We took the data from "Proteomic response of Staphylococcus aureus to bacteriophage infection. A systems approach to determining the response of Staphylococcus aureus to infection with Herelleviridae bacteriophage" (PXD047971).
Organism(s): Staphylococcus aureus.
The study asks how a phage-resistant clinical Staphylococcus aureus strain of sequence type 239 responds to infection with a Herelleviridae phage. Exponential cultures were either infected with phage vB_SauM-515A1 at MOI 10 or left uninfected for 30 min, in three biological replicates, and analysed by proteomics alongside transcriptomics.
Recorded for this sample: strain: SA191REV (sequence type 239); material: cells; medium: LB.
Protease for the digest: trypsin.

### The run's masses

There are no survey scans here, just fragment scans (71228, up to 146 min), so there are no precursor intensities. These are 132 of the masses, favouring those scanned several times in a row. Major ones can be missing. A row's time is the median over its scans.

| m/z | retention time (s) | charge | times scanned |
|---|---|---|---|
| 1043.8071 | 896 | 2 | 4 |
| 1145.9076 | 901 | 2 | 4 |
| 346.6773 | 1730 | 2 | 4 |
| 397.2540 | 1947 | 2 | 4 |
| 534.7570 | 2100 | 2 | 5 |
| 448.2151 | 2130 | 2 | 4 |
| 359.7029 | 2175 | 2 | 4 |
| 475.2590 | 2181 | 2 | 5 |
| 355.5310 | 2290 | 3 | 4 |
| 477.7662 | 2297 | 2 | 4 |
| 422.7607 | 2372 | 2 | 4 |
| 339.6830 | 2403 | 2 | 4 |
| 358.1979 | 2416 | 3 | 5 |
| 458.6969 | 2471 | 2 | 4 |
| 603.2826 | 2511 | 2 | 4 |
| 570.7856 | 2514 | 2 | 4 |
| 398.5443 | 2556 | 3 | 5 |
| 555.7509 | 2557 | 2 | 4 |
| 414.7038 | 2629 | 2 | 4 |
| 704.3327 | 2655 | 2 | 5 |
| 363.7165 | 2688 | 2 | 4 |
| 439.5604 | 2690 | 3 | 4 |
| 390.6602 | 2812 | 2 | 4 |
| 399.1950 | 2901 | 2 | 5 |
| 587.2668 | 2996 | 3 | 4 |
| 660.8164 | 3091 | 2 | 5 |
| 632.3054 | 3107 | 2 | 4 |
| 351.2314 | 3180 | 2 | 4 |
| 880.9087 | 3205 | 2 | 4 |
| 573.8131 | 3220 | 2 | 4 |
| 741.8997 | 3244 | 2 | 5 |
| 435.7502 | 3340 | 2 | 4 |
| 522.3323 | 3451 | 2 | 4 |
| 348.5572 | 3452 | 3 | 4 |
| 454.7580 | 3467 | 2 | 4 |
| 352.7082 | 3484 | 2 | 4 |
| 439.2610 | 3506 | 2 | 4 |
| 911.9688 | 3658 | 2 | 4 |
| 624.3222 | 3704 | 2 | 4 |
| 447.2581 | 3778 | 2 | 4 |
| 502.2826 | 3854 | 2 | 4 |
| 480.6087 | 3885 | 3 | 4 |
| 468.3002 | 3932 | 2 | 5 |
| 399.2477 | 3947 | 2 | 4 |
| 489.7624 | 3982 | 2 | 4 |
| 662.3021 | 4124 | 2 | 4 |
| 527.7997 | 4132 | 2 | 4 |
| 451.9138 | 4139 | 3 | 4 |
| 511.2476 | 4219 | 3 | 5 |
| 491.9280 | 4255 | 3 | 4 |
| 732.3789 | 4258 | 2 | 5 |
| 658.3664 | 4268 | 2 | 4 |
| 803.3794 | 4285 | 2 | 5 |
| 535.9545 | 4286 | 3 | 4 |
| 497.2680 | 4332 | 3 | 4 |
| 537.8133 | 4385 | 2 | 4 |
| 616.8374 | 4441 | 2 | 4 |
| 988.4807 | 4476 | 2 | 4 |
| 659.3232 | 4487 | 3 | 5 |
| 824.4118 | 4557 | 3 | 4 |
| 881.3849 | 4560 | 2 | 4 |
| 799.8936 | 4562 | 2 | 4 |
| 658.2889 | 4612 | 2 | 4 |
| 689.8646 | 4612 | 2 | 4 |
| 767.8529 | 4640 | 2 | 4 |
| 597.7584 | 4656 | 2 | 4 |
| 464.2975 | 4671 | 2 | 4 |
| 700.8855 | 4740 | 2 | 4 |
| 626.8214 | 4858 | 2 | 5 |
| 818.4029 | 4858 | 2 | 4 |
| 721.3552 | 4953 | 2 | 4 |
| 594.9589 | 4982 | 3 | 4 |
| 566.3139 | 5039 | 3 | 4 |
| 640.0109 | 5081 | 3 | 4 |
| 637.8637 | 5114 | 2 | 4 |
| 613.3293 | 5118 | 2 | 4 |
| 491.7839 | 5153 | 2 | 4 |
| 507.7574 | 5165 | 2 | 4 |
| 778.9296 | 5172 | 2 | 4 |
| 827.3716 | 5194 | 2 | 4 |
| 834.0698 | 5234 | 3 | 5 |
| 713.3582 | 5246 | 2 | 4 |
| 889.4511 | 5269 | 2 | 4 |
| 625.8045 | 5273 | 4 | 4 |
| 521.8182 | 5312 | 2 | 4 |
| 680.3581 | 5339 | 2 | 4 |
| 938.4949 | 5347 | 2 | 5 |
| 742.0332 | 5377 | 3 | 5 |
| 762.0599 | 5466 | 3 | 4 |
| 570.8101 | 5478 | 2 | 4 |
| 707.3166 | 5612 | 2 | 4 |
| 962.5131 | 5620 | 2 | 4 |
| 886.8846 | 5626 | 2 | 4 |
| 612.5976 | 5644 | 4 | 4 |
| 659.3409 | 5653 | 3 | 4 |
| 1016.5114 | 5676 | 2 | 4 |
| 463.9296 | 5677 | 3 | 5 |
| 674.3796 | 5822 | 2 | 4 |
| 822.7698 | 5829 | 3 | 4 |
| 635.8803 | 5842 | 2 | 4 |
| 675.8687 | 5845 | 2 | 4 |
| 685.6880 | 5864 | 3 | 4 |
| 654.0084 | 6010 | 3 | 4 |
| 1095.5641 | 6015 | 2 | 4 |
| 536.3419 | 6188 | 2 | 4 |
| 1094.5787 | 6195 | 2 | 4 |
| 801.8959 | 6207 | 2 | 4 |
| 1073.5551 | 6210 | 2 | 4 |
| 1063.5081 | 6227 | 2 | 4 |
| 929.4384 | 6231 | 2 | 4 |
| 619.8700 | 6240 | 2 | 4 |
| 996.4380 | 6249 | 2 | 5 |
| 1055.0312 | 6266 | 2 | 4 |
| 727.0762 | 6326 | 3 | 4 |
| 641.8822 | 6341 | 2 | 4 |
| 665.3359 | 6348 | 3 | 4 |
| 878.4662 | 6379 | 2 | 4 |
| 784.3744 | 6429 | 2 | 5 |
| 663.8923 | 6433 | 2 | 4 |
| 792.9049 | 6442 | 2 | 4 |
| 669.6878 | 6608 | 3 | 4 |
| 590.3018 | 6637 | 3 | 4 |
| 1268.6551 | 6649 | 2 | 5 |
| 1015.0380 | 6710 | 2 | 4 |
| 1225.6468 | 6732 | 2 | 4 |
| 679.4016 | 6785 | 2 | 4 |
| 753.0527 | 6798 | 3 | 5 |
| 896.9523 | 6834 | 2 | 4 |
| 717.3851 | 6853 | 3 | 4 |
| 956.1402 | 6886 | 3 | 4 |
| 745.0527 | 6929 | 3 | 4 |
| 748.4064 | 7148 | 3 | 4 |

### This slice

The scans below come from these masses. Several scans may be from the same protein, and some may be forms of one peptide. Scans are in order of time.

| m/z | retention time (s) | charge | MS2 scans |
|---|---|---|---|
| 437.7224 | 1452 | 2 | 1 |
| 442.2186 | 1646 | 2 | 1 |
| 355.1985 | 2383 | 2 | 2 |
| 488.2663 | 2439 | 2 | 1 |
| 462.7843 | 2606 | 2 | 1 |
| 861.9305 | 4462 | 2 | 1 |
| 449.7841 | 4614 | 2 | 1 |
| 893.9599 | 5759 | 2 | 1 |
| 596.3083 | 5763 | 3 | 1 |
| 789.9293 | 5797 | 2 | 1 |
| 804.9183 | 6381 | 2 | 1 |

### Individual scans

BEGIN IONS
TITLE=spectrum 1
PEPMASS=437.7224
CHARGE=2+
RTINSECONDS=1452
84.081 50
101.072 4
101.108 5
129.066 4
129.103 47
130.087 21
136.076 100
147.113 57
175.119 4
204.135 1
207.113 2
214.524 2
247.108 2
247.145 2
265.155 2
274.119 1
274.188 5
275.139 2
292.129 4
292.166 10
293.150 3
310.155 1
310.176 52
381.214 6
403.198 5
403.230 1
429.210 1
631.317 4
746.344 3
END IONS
Peak identities: none made
ID: unknown

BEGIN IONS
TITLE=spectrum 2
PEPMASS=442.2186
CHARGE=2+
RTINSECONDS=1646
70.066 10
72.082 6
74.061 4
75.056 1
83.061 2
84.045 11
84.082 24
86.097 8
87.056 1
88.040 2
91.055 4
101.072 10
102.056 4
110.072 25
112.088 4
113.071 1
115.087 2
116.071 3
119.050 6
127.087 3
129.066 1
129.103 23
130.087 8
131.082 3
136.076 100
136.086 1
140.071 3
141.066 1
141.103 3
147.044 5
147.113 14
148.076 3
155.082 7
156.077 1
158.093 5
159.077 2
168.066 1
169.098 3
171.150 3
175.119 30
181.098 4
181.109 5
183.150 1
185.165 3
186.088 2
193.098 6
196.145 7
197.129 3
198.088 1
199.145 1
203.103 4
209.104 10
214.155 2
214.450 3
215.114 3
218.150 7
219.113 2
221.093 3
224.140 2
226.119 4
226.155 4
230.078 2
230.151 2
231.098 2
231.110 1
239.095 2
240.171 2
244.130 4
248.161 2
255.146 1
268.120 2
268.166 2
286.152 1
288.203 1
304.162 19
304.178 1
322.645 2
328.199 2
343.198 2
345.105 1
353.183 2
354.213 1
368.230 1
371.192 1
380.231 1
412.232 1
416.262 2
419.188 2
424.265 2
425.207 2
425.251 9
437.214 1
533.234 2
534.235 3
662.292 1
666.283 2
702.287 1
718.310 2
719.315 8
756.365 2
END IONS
Peak identities: imm(K-NH3) at 84.082, imm(L/I) at 86.097, imm(N) at 87.056, imm(D) at 88.040, imm(H) at 110.072, y1-H2O at 129.103, y1-NH3 at 130.087, y1 at 147.113, a2 at 181.109, b2 at 209.104, y2 at 218.150, b4++ at 219.113, b3-H2O at 304.178, b4 at 437.214, b5-NH3 at 534.235, b6 at 666.283, b7-H2O at 719.315
ID: HALDNDAK 98%
Source protein: Glycerate kinase (BN1321_170076, A0A0U1MHE2)

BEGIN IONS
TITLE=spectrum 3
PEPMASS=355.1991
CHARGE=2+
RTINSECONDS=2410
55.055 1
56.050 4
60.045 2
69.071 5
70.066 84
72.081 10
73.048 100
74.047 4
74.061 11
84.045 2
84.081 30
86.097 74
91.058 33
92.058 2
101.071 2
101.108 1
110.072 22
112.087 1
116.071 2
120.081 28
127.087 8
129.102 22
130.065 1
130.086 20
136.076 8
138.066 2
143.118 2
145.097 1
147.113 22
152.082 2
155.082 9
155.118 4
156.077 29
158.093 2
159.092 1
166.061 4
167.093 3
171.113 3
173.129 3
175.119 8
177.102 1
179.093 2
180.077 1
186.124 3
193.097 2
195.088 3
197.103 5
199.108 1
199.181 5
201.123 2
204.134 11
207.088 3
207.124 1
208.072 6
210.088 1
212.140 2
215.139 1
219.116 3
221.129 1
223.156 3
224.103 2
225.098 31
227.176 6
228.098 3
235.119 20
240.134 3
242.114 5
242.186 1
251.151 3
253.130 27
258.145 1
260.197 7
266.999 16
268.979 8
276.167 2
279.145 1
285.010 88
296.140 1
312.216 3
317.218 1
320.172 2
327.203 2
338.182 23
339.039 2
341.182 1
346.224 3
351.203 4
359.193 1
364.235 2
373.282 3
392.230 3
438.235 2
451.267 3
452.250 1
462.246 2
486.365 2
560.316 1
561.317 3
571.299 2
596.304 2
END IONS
Peak identities: imm(S) at 60.045, imm(T) at 74.061, imm(K-NH3) at 84.081, imm(L/I) at 86.097, imm(K) at 101.108, imm(F) at 120.081, y1-H2O at 129.102, y1-NH3 at 130.086, a2 at 143.118, y1 at 147.113, b2 at 171.113, y2-H2O at 186.124, y2 at 204.134, b3-H2O at 240.134, b3 at 258.145, b4-H2O at 341.182, y3 at 351.203, b4 at 359.193, y4 at 452.250, y6 at 596.304
ID: IGSTFGK 99%
Source protein: UPF0457 protein SAV2173 (SAV2173, Q931G8)

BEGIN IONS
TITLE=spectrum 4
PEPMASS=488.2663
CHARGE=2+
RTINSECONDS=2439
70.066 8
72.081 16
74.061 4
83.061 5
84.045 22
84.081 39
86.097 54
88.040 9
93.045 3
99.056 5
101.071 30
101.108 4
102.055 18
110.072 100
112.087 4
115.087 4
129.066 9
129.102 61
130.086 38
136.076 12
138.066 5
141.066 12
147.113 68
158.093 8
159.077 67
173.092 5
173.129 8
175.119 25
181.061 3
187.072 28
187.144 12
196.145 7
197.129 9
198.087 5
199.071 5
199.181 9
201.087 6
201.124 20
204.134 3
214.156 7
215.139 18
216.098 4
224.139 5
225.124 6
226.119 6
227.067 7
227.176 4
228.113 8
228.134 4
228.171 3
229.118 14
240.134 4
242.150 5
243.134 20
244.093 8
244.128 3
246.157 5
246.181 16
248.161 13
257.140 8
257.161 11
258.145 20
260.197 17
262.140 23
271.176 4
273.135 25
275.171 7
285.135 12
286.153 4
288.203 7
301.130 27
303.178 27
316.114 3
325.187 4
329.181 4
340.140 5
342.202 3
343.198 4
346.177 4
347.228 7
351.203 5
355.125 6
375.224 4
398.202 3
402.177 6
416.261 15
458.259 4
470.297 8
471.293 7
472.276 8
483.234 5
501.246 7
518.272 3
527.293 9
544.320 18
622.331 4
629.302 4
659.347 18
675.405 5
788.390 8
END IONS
Peak identities: imm(V) at 72.081, imm(T) at 74.061, imm(Q-NH3) at 84.045, imm(K-NH3) at 84.081, imm(L/I) at 86.097, imm(Q) at 101.071, imm(K) at 101.108, imm(H) at 110.072, y1-H2O at 129.102, y1-NH3 at 130.086, imm(Y) at 136.076, y1 at 147.113, y2 at 260.197, a2 at 273.135, b2 at 301.130, internal-TVQ at 329.181, y3 at 347.228, b3 at 402.177, y4-NH3 at 458.259, b4-H2O at 483.234, b4 at 501.246, b5 at 629.302, y6 at 675.405
ID: HYTVQSLK 99%
Source protein: Glycerate kinase (BN1321_170076, A0A0U1MHE2)
Likely also present: DAEDQLGAR, charge 2, m/z 487.73; its peaks: y1 at 175.119, b2 at 187.072, y2 at 246.157, y3 at 303.178, b3 at 316.114, y4 at 416.261, y5 at 544.320, y6 at 659.347, y7 at 788.390

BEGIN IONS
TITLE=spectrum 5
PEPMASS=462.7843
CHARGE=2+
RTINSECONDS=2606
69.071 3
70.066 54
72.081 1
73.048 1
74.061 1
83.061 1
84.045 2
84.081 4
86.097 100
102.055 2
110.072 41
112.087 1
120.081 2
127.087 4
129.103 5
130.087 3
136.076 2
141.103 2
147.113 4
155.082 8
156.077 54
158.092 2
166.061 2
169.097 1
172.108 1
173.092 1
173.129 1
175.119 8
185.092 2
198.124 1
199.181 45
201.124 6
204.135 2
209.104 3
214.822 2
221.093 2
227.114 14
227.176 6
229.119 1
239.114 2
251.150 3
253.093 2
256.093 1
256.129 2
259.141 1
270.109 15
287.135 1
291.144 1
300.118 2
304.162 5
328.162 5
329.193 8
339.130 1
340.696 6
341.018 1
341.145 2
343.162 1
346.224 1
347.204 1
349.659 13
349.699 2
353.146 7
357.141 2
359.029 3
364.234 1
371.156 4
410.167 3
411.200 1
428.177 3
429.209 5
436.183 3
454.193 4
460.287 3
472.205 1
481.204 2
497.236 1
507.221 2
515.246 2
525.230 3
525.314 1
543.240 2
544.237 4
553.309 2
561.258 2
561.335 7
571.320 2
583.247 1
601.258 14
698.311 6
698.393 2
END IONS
Peak identities: imm(T) at 74.061, imm(L/I) at 86.097, imm(H) at 110.072, imm(R-NH3) at 112.087, internal-AT-H2O at 155.082, y1-NH3 at 158.092, internal-AT at 173.092, y1 at 175.119, a2 at 199.181, b2 at 227.176, internal-HT at 239.114, internal-LH at 251.150, y2-NH3 at 259.141, y3-H2O at 329.193, y6-H2O++ at 340.696, b3-H2O at 346.224, y3 at 347.204, y6++ at 349.699, b3 at 364.234, y4 at 460.287, y5 at 561.335, y6 at 698.393
ID: LLHTIATR 98%
Source protein: Uncharacterized protein (AS572_10375, A0AAP8CP11)

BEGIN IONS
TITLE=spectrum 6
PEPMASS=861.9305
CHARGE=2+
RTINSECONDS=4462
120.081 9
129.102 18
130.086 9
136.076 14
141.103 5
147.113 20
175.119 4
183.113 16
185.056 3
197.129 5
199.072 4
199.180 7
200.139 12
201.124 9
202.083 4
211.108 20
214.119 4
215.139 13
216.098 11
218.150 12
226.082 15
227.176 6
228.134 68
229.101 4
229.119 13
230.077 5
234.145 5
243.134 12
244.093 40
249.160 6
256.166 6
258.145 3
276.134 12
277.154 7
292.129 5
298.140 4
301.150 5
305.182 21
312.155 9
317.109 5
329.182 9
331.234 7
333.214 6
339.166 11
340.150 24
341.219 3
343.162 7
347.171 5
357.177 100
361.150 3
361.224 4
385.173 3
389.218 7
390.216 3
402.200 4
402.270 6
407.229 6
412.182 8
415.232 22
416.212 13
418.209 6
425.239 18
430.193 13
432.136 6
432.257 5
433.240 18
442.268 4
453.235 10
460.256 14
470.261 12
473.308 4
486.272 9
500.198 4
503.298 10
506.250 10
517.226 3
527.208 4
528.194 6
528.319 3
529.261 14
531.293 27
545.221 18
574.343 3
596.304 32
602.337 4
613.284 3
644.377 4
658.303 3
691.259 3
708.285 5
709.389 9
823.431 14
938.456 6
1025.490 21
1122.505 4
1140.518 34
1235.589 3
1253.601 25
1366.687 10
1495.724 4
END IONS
Peak identities: y1-H2O at 129.102, y1-NH3 at 130.086, imm(Y) at 136.076, y1 at 147.113, internal-LL-CO at 199.180, a2 at 200.139, y2-NH3 at 201.124, internal-DN-CO at 202.083, b2-NH3 at 211.108, internal-EL-CO at 215.139, internal-QS at 216.098, y2 at 218.150, internal-NE-H2O at 226.082, internal-LL at 227.176, b2 at 228.134, internal-LD at 229.119, internal-DN at 230.077, internal-EL at 243.134, internal-NE at 244.093, internal-LY-CO at 249.160, internal-LY at 277.154, internal-YQ at 292.129, y3 at 305.182, internal-SDN at 317.109, a3 at 329.182, b3-H2O at 339.166, b3-NH3 at 340.150, internal-DNL at 343.162, b3 at 357.177, y4-H2O at 415.232, y4-NH3 at 416.212, internal-SDNL at 430.193, internal-DSDN at 432.136, y4 at 433.240, a4 at 442.268, b4-NH3 at 453.235, b4 at 470.261, y5 at 596.304, y6 at 709.389, y7 at 823.431, y8 at 938.456, y9 at 1025.490, y10-H2O at 1122.505, y10 at 1140.518, y11-H2O at 1235.589, y11 at 1253.601, y12 at 1366.687, y13 at 1495.724
ID: INELLDSDNLYQSAK 99%
Source protein: Uncharacterized protein (AS572_10375, A0AAP8CP11)

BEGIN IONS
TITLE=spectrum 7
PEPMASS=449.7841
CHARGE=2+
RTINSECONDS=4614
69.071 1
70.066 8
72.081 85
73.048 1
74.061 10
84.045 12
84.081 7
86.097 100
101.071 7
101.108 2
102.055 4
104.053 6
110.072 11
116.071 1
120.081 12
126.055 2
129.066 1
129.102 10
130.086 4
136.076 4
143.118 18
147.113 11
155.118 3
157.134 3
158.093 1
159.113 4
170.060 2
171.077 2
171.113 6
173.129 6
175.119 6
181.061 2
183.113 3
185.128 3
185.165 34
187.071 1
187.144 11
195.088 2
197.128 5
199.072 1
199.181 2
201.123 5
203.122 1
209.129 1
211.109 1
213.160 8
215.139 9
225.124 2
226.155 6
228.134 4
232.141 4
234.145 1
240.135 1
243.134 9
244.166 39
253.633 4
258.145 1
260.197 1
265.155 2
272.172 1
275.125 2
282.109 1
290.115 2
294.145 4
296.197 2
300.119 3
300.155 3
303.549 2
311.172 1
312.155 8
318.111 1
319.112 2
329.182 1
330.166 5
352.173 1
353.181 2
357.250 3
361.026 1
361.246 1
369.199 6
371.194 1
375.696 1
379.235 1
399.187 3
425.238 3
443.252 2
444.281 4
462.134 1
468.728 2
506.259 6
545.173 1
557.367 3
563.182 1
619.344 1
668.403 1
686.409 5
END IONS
Peak identities: imm(P) at 70.066, imm(V) at 72.081, imm(E-H2O) at 84.045, imm(K-NH3) at 84.081, imm(L/I) at 86.097, imm(K) at 101.108, imm(E) at 102.055, y1-H2O at 129.102, y1-NH3 at 130.086, y1 at 147.113, internal-IS-CO at 173.129, internal-IS-H2O at 183.113, a2 at 185.165, internal-IS at 201.123, b2 at 213.160, internal-LE-CO at 215.139, internal-LE-H2O at 225.124, y2-H2O at 226.155, internal-LE at 243.134, y2 at 244.166, internal-EIS-H2O at 312.155, internal-EIS at 330.166, y3 at 357.250, internal-LEIS at 443.252, y4 at 444.281, y5 at 557.367, y6-H2O at 668.403, y6 at 686.409
ID: VLEISLPK 99%
Source protein: Uncharacterized protein (AS572_10375, A0AAP8CP11)

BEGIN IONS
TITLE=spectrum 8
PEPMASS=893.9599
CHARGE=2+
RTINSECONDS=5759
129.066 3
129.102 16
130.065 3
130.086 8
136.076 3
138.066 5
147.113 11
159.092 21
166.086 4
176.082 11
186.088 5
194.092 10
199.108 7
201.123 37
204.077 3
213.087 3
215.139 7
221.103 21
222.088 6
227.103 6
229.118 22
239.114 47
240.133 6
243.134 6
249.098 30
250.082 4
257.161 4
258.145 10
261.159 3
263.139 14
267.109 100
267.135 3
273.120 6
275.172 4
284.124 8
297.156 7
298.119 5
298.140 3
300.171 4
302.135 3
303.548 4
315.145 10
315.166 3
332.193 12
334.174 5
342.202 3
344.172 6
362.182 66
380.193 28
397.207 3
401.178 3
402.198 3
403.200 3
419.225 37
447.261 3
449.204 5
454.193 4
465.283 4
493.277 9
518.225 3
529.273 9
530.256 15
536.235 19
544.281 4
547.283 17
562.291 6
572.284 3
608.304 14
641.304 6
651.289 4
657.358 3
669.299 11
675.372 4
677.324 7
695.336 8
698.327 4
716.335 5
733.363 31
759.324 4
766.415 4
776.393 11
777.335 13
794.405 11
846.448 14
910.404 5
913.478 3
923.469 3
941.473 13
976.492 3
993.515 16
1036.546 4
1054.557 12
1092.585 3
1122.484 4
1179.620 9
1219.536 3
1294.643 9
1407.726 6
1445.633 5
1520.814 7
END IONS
Peak identities: y1-H2O at 129.102, y1-NH3 at 130.086, y1 at 147.113, imm(W) at 159.092, internal-GQ at 186.088, internal-LD-CO at 201.123, internal-EL-CO at 215.139, internal-LD at 229.118, a2 at 239.114, internal-EL at 243.134, b2-H2O at 249.098, y2-H2O at 257.161, y2-NH3 at 258.145, internal-FL at 261.159, b2 at 267.109, internal-QSG at 273.120, y2 at 275.172, internal-DSV-H2O at 284.124, internal-LW at 300.171, internal-DSV at 302.135, internal-WQ at 315.145, y3-NH3 at 315.166, y3 at 332.193, internal-SVF at 334.174, internal-LLD at 342.202, b3-H2O at 362.182, b3 at 380.193, internal-QSGQ at 401.178, y4-NH3 at 402.198, y4 at 419.225, internal-SVFL at 447.261, internal-DSVF at 449.204, a4 at 465.283, b4 at 493.277, y5-H2O at 529.273, y5-NH3 at 530.256, y5 at 547.283, b5 at 608.304, b6-H2O at 677.324, b6 at 695.336, y6-NH3 at 716.335, y6 at 733.363, b7-H2O at 776.393, b7 at 794.405, y7 at 846.448, a8 at 913.478, b8-H2O at 923.469, b8 at 941.473, y8-NH3 at 976.492, y8 at 993.515, b9-H2O at 1036.546, b9 at 1054.557, y9 at 1092.585, y10 at 1179.620, y11 at 1294.643, y12 at 1407.726, y13 at 1520.814
ID: HELLDSVFLWQSGQK 99%
Source protein: Glycerate kinase (BN1321_170076, A0A0U1MHE2)

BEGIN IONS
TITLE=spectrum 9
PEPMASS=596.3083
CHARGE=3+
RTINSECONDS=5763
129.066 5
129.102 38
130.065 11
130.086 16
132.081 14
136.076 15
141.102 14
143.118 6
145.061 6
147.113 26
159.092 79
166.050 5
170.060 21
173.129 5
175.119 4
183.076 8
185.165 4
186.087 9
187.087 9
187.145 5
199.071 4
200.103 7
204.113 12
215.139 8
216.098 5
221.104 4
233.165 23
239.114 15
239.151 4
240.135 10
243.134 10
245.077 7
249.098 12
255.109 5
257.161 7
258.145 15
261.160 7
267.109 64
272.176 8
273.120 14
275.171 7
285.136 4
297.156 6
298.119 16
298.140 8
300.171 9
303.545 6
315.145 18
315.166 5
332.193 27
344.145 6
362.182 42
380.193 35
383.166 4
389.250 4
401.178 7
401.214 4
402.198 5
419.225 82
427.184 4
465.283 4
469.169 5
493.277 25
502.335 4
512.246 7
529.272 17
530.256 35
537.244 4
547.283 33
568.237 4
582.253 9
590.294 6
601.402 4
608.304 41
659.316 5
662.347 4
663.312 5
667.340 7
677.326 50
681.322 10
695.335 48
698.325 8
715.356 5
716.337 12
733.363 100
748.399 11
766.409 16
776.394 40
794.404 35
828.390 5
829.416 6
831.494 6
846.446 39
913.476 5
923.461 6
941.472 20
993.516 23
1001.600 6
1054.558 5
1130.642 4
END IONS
The same neutral mass as scan 8, in a different charge state and at about the same time. The peaks in common include that scan's y1, y2, y3, y4, y5, y6, y7 and y8.
Peak identities: y1-H2O at 129.102, y1-NH3 at 130.086, internal-SG at 145.061, y1 at 147.113, imm(W) at 159.092, internal-GQ at 186.087, internal-EL-CO at 215.139, internal-QS at 216.098, internal-FL-CO at 233.165, a2 at 239.114, internal-EL at 243.134, b2-H2O at 249.098, internal-QSG-H2O at 255.109, y2-H2O at 257.161, y2-NH3 at 258.145, internal-FL at 261.160, b2 at 267.109, internal-LW-CO at 272.176, internal-QSG at 273.120, y2 at 275.171, internal-LW at 300.171, internal-WQ at 315.145, y3-NH3 at 315.166, y3 at 332.193, b3-H2O at 362.182, b3 at 380.193, internal-QSGQ at 401.178, y4-H2O at 401.214, y4-NH3 at 402.198, y4 at 419.225, a4 at 465.283, b4 at 493.277, y5-H2O at 529.272, y5-NH3 at 530.256, y5 at 547.283, b5 at 608.304, a6 at 667.340, b6-H2O at 677.326, b6 at 695.335, y6-H2O at 715.356, y6-NH3 at 716.337, y6 at 733.363, a7 at 766.409, b7-H2O at 776.394, b7 at 794.404, y7-NH3 at 829.416, y7 at 846.446, a8 at 913.476, b8-H2O at 923.461, b8 at 941.472, y8 at 993.516, b9 at 1054.558
ID: HELLDSVFLWQSGQK 99%
Source protein: Glycerate kinase (BN1321_170076, A0A0U1MHE2)

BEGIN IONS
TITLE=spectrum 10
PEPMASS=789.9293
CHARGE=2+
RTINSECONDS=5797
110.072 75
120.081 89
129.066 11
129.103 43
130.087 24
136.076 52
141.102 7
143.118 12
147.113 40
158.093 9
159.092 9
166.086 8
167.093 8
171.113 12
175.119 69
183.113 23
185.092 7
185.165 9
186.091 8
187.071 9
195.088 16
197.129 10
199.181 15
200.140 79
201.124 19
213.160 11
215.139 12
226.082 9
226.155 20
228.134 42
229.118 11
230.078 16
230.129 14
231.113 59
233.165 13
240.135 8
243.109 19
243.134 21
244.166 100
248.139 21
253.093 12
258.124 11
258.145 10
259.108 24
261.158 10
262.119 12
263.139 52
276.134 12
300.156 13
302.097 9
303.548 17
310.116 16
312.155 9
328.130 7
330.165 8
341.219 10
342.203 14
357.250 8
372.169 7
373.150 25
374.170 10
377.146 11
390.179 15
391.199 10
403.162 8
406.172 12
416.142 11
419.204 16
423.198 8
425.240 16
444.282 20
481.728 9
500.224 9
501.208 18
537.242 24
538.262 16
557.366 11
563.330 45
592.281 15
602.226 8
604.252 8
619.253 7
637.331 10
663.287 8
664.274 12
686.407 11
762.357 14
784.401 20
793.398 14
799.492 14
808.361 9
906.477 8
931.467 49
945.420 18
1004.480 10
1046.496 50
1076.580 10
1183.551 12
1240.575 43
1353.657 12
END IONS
Compared with scan 7, this peptide measures about 680.29 Da heavier. Shared peaks include that scan's y1, y2, y3, y4, y5 and y6.
Peak identities: imm(F) at 120.081, y1-H2O at 129.103, y1-NH3 at 130.087, imm(Y) at 136.076, y1 at 147.113, y2-H2O at 226.155, y2 at 244.166, a2 at 248.139, b2-H2O at 258.124, b2-NH3 at 259.108, b2 at 276.134, internal-EIS-H2O at 312.155, internal-EIS at 330.165, internal-VLE at 342.203, y3 at 357.250, b3-H2O at 372.169, b3-NH3 at 373.150, b3 at 390.179, internal-QYV at 391.199, internal-NQY at 406.172, y4 at 444.282, b4-H2O at 500.224, b4-NH3 at 501.208, y5 at 557.366, b5-H2O at 663.287, b5-NH3 at 664.274, y6 at 686.407, b6-H2O at 762.357, y7 at 799.492, b8-H2O at 1004.480
ID: QFNQYVLEISLPK 99%
Source protein: Uncharacterized protein (AS572_10375, A0AAP8CP11)

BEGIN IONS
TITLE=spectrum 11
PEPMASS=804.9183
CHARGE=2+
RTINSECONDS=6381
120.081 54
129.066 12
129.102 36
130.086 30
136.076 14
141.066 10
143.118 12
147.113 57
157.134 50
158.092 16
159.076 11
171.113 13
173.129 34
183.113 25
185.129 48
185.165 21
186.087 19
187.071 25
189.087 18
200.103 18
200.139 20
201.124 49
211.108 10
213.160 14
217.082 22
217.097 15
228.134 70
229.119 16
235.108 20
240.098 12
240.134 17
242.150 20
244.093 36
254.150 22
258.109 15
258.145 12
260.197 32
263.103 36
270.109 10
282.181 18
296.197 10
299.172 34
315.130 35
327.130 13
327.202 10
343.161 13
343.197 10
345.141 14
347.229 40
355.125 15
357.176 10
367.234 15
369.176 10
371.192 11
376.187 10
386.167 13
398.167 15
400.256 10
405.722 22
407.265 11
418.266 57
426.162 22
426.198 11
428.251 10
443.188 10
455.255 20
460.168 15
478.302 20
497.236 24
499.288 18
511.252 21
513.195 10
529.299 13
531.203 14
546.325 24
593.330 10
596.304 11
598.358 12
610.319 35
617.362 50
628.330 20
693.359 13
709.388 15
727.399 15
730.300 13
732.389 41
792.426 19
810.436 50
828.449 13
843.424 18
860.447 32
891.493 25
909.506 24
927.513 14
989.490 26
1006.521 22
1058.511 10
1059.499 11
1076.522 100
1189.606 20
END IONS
Peak identities: imm(F) at 120.081, y1-H2O at 129.102, y1-NH3 at 130.086, y1 at 147.113, a2 at 235.108, y2 at 260.197, b2 at 263.103, b3 at 376.187, y3 at 407.265, y4 at 478.302, y5 at 593.330, y8 at 891.493, y9-NH3 at 989.490, y9 at 1006.521
ID: FDINIDGLQDAFIK 99%
Source protein: Uncharacterized protein (AS572_10375, A0AAP8CP11)
Likely also present: LAGEGTVVTVLNAISEQDAQASIK, charge 3, m/z 805.43; its peaks: b2 at 185.129, b3 at 242.150, y3 at 347.229, b4 at 371.192, y4 at 418.266, y5 at 546.325, y6 at 617.362, b7 at 628.330, b8 at 727.399, y7 at 732.389, b9 at 828.449, y8 at 860.447, b10 at 927.513, y10 at 1076.522, y11 at 1189.606

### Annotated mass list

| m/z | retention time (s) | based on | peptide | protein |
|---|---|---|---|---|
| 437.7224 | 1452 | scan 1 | unassigned | - |
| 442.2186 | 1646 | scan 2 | HALDNDAK | Glycerate kinase (A0A0U1MHE2) |
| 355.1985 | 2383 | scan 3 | IGSTFGK | SAV2173 |
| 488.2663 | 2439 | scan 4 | HYTVQSLK | Glycerate kinase (A0A0U1MHE2) |
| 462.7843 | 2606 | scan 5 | LLHTIATR | Uncharacterized protein (A0AAP8CP11) |
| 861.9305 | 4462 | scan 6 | INELLDSDNLYQSAK | Uncharacterized protein (A0AAP8CP11) |
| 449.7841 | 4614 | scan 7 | VLEISLPK | Uncharacterized protein (A0AAP8CP11) |
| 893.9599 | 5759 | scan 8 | HELLDSVFLWQSGQK | Glycerate kinase (A0A0U1MHE2) |
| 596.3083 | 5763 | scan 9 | HELLDSVFLWQSGQK | Glycerate kinase (A0A0U1MHE2) |
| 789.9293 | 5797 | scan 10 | QFNQYVLEISLPK | Uncharacterized protein (A0AAP8CP11) |
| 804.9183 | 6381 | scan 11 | FDINIDGLQDAFIK | Uncharacterized protein (A0AAP8CP11) |

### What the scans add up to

- Scans 2, 4, 8 and 9: 3 peptides of Glycerate kinase (BN1321_170076, A0A0U1MHE2). These scans cover residues 46-60, 113-120 and 357-364 of its 374 residues.
- Scans 5, 6, 7, 10 and 11: 5 peptides of Uncharacterized protein (AS572_10375, A0AAP8CP11). These scans cover residues 45-57, 83-97, 99-112 and 149-156 of its 176 residues.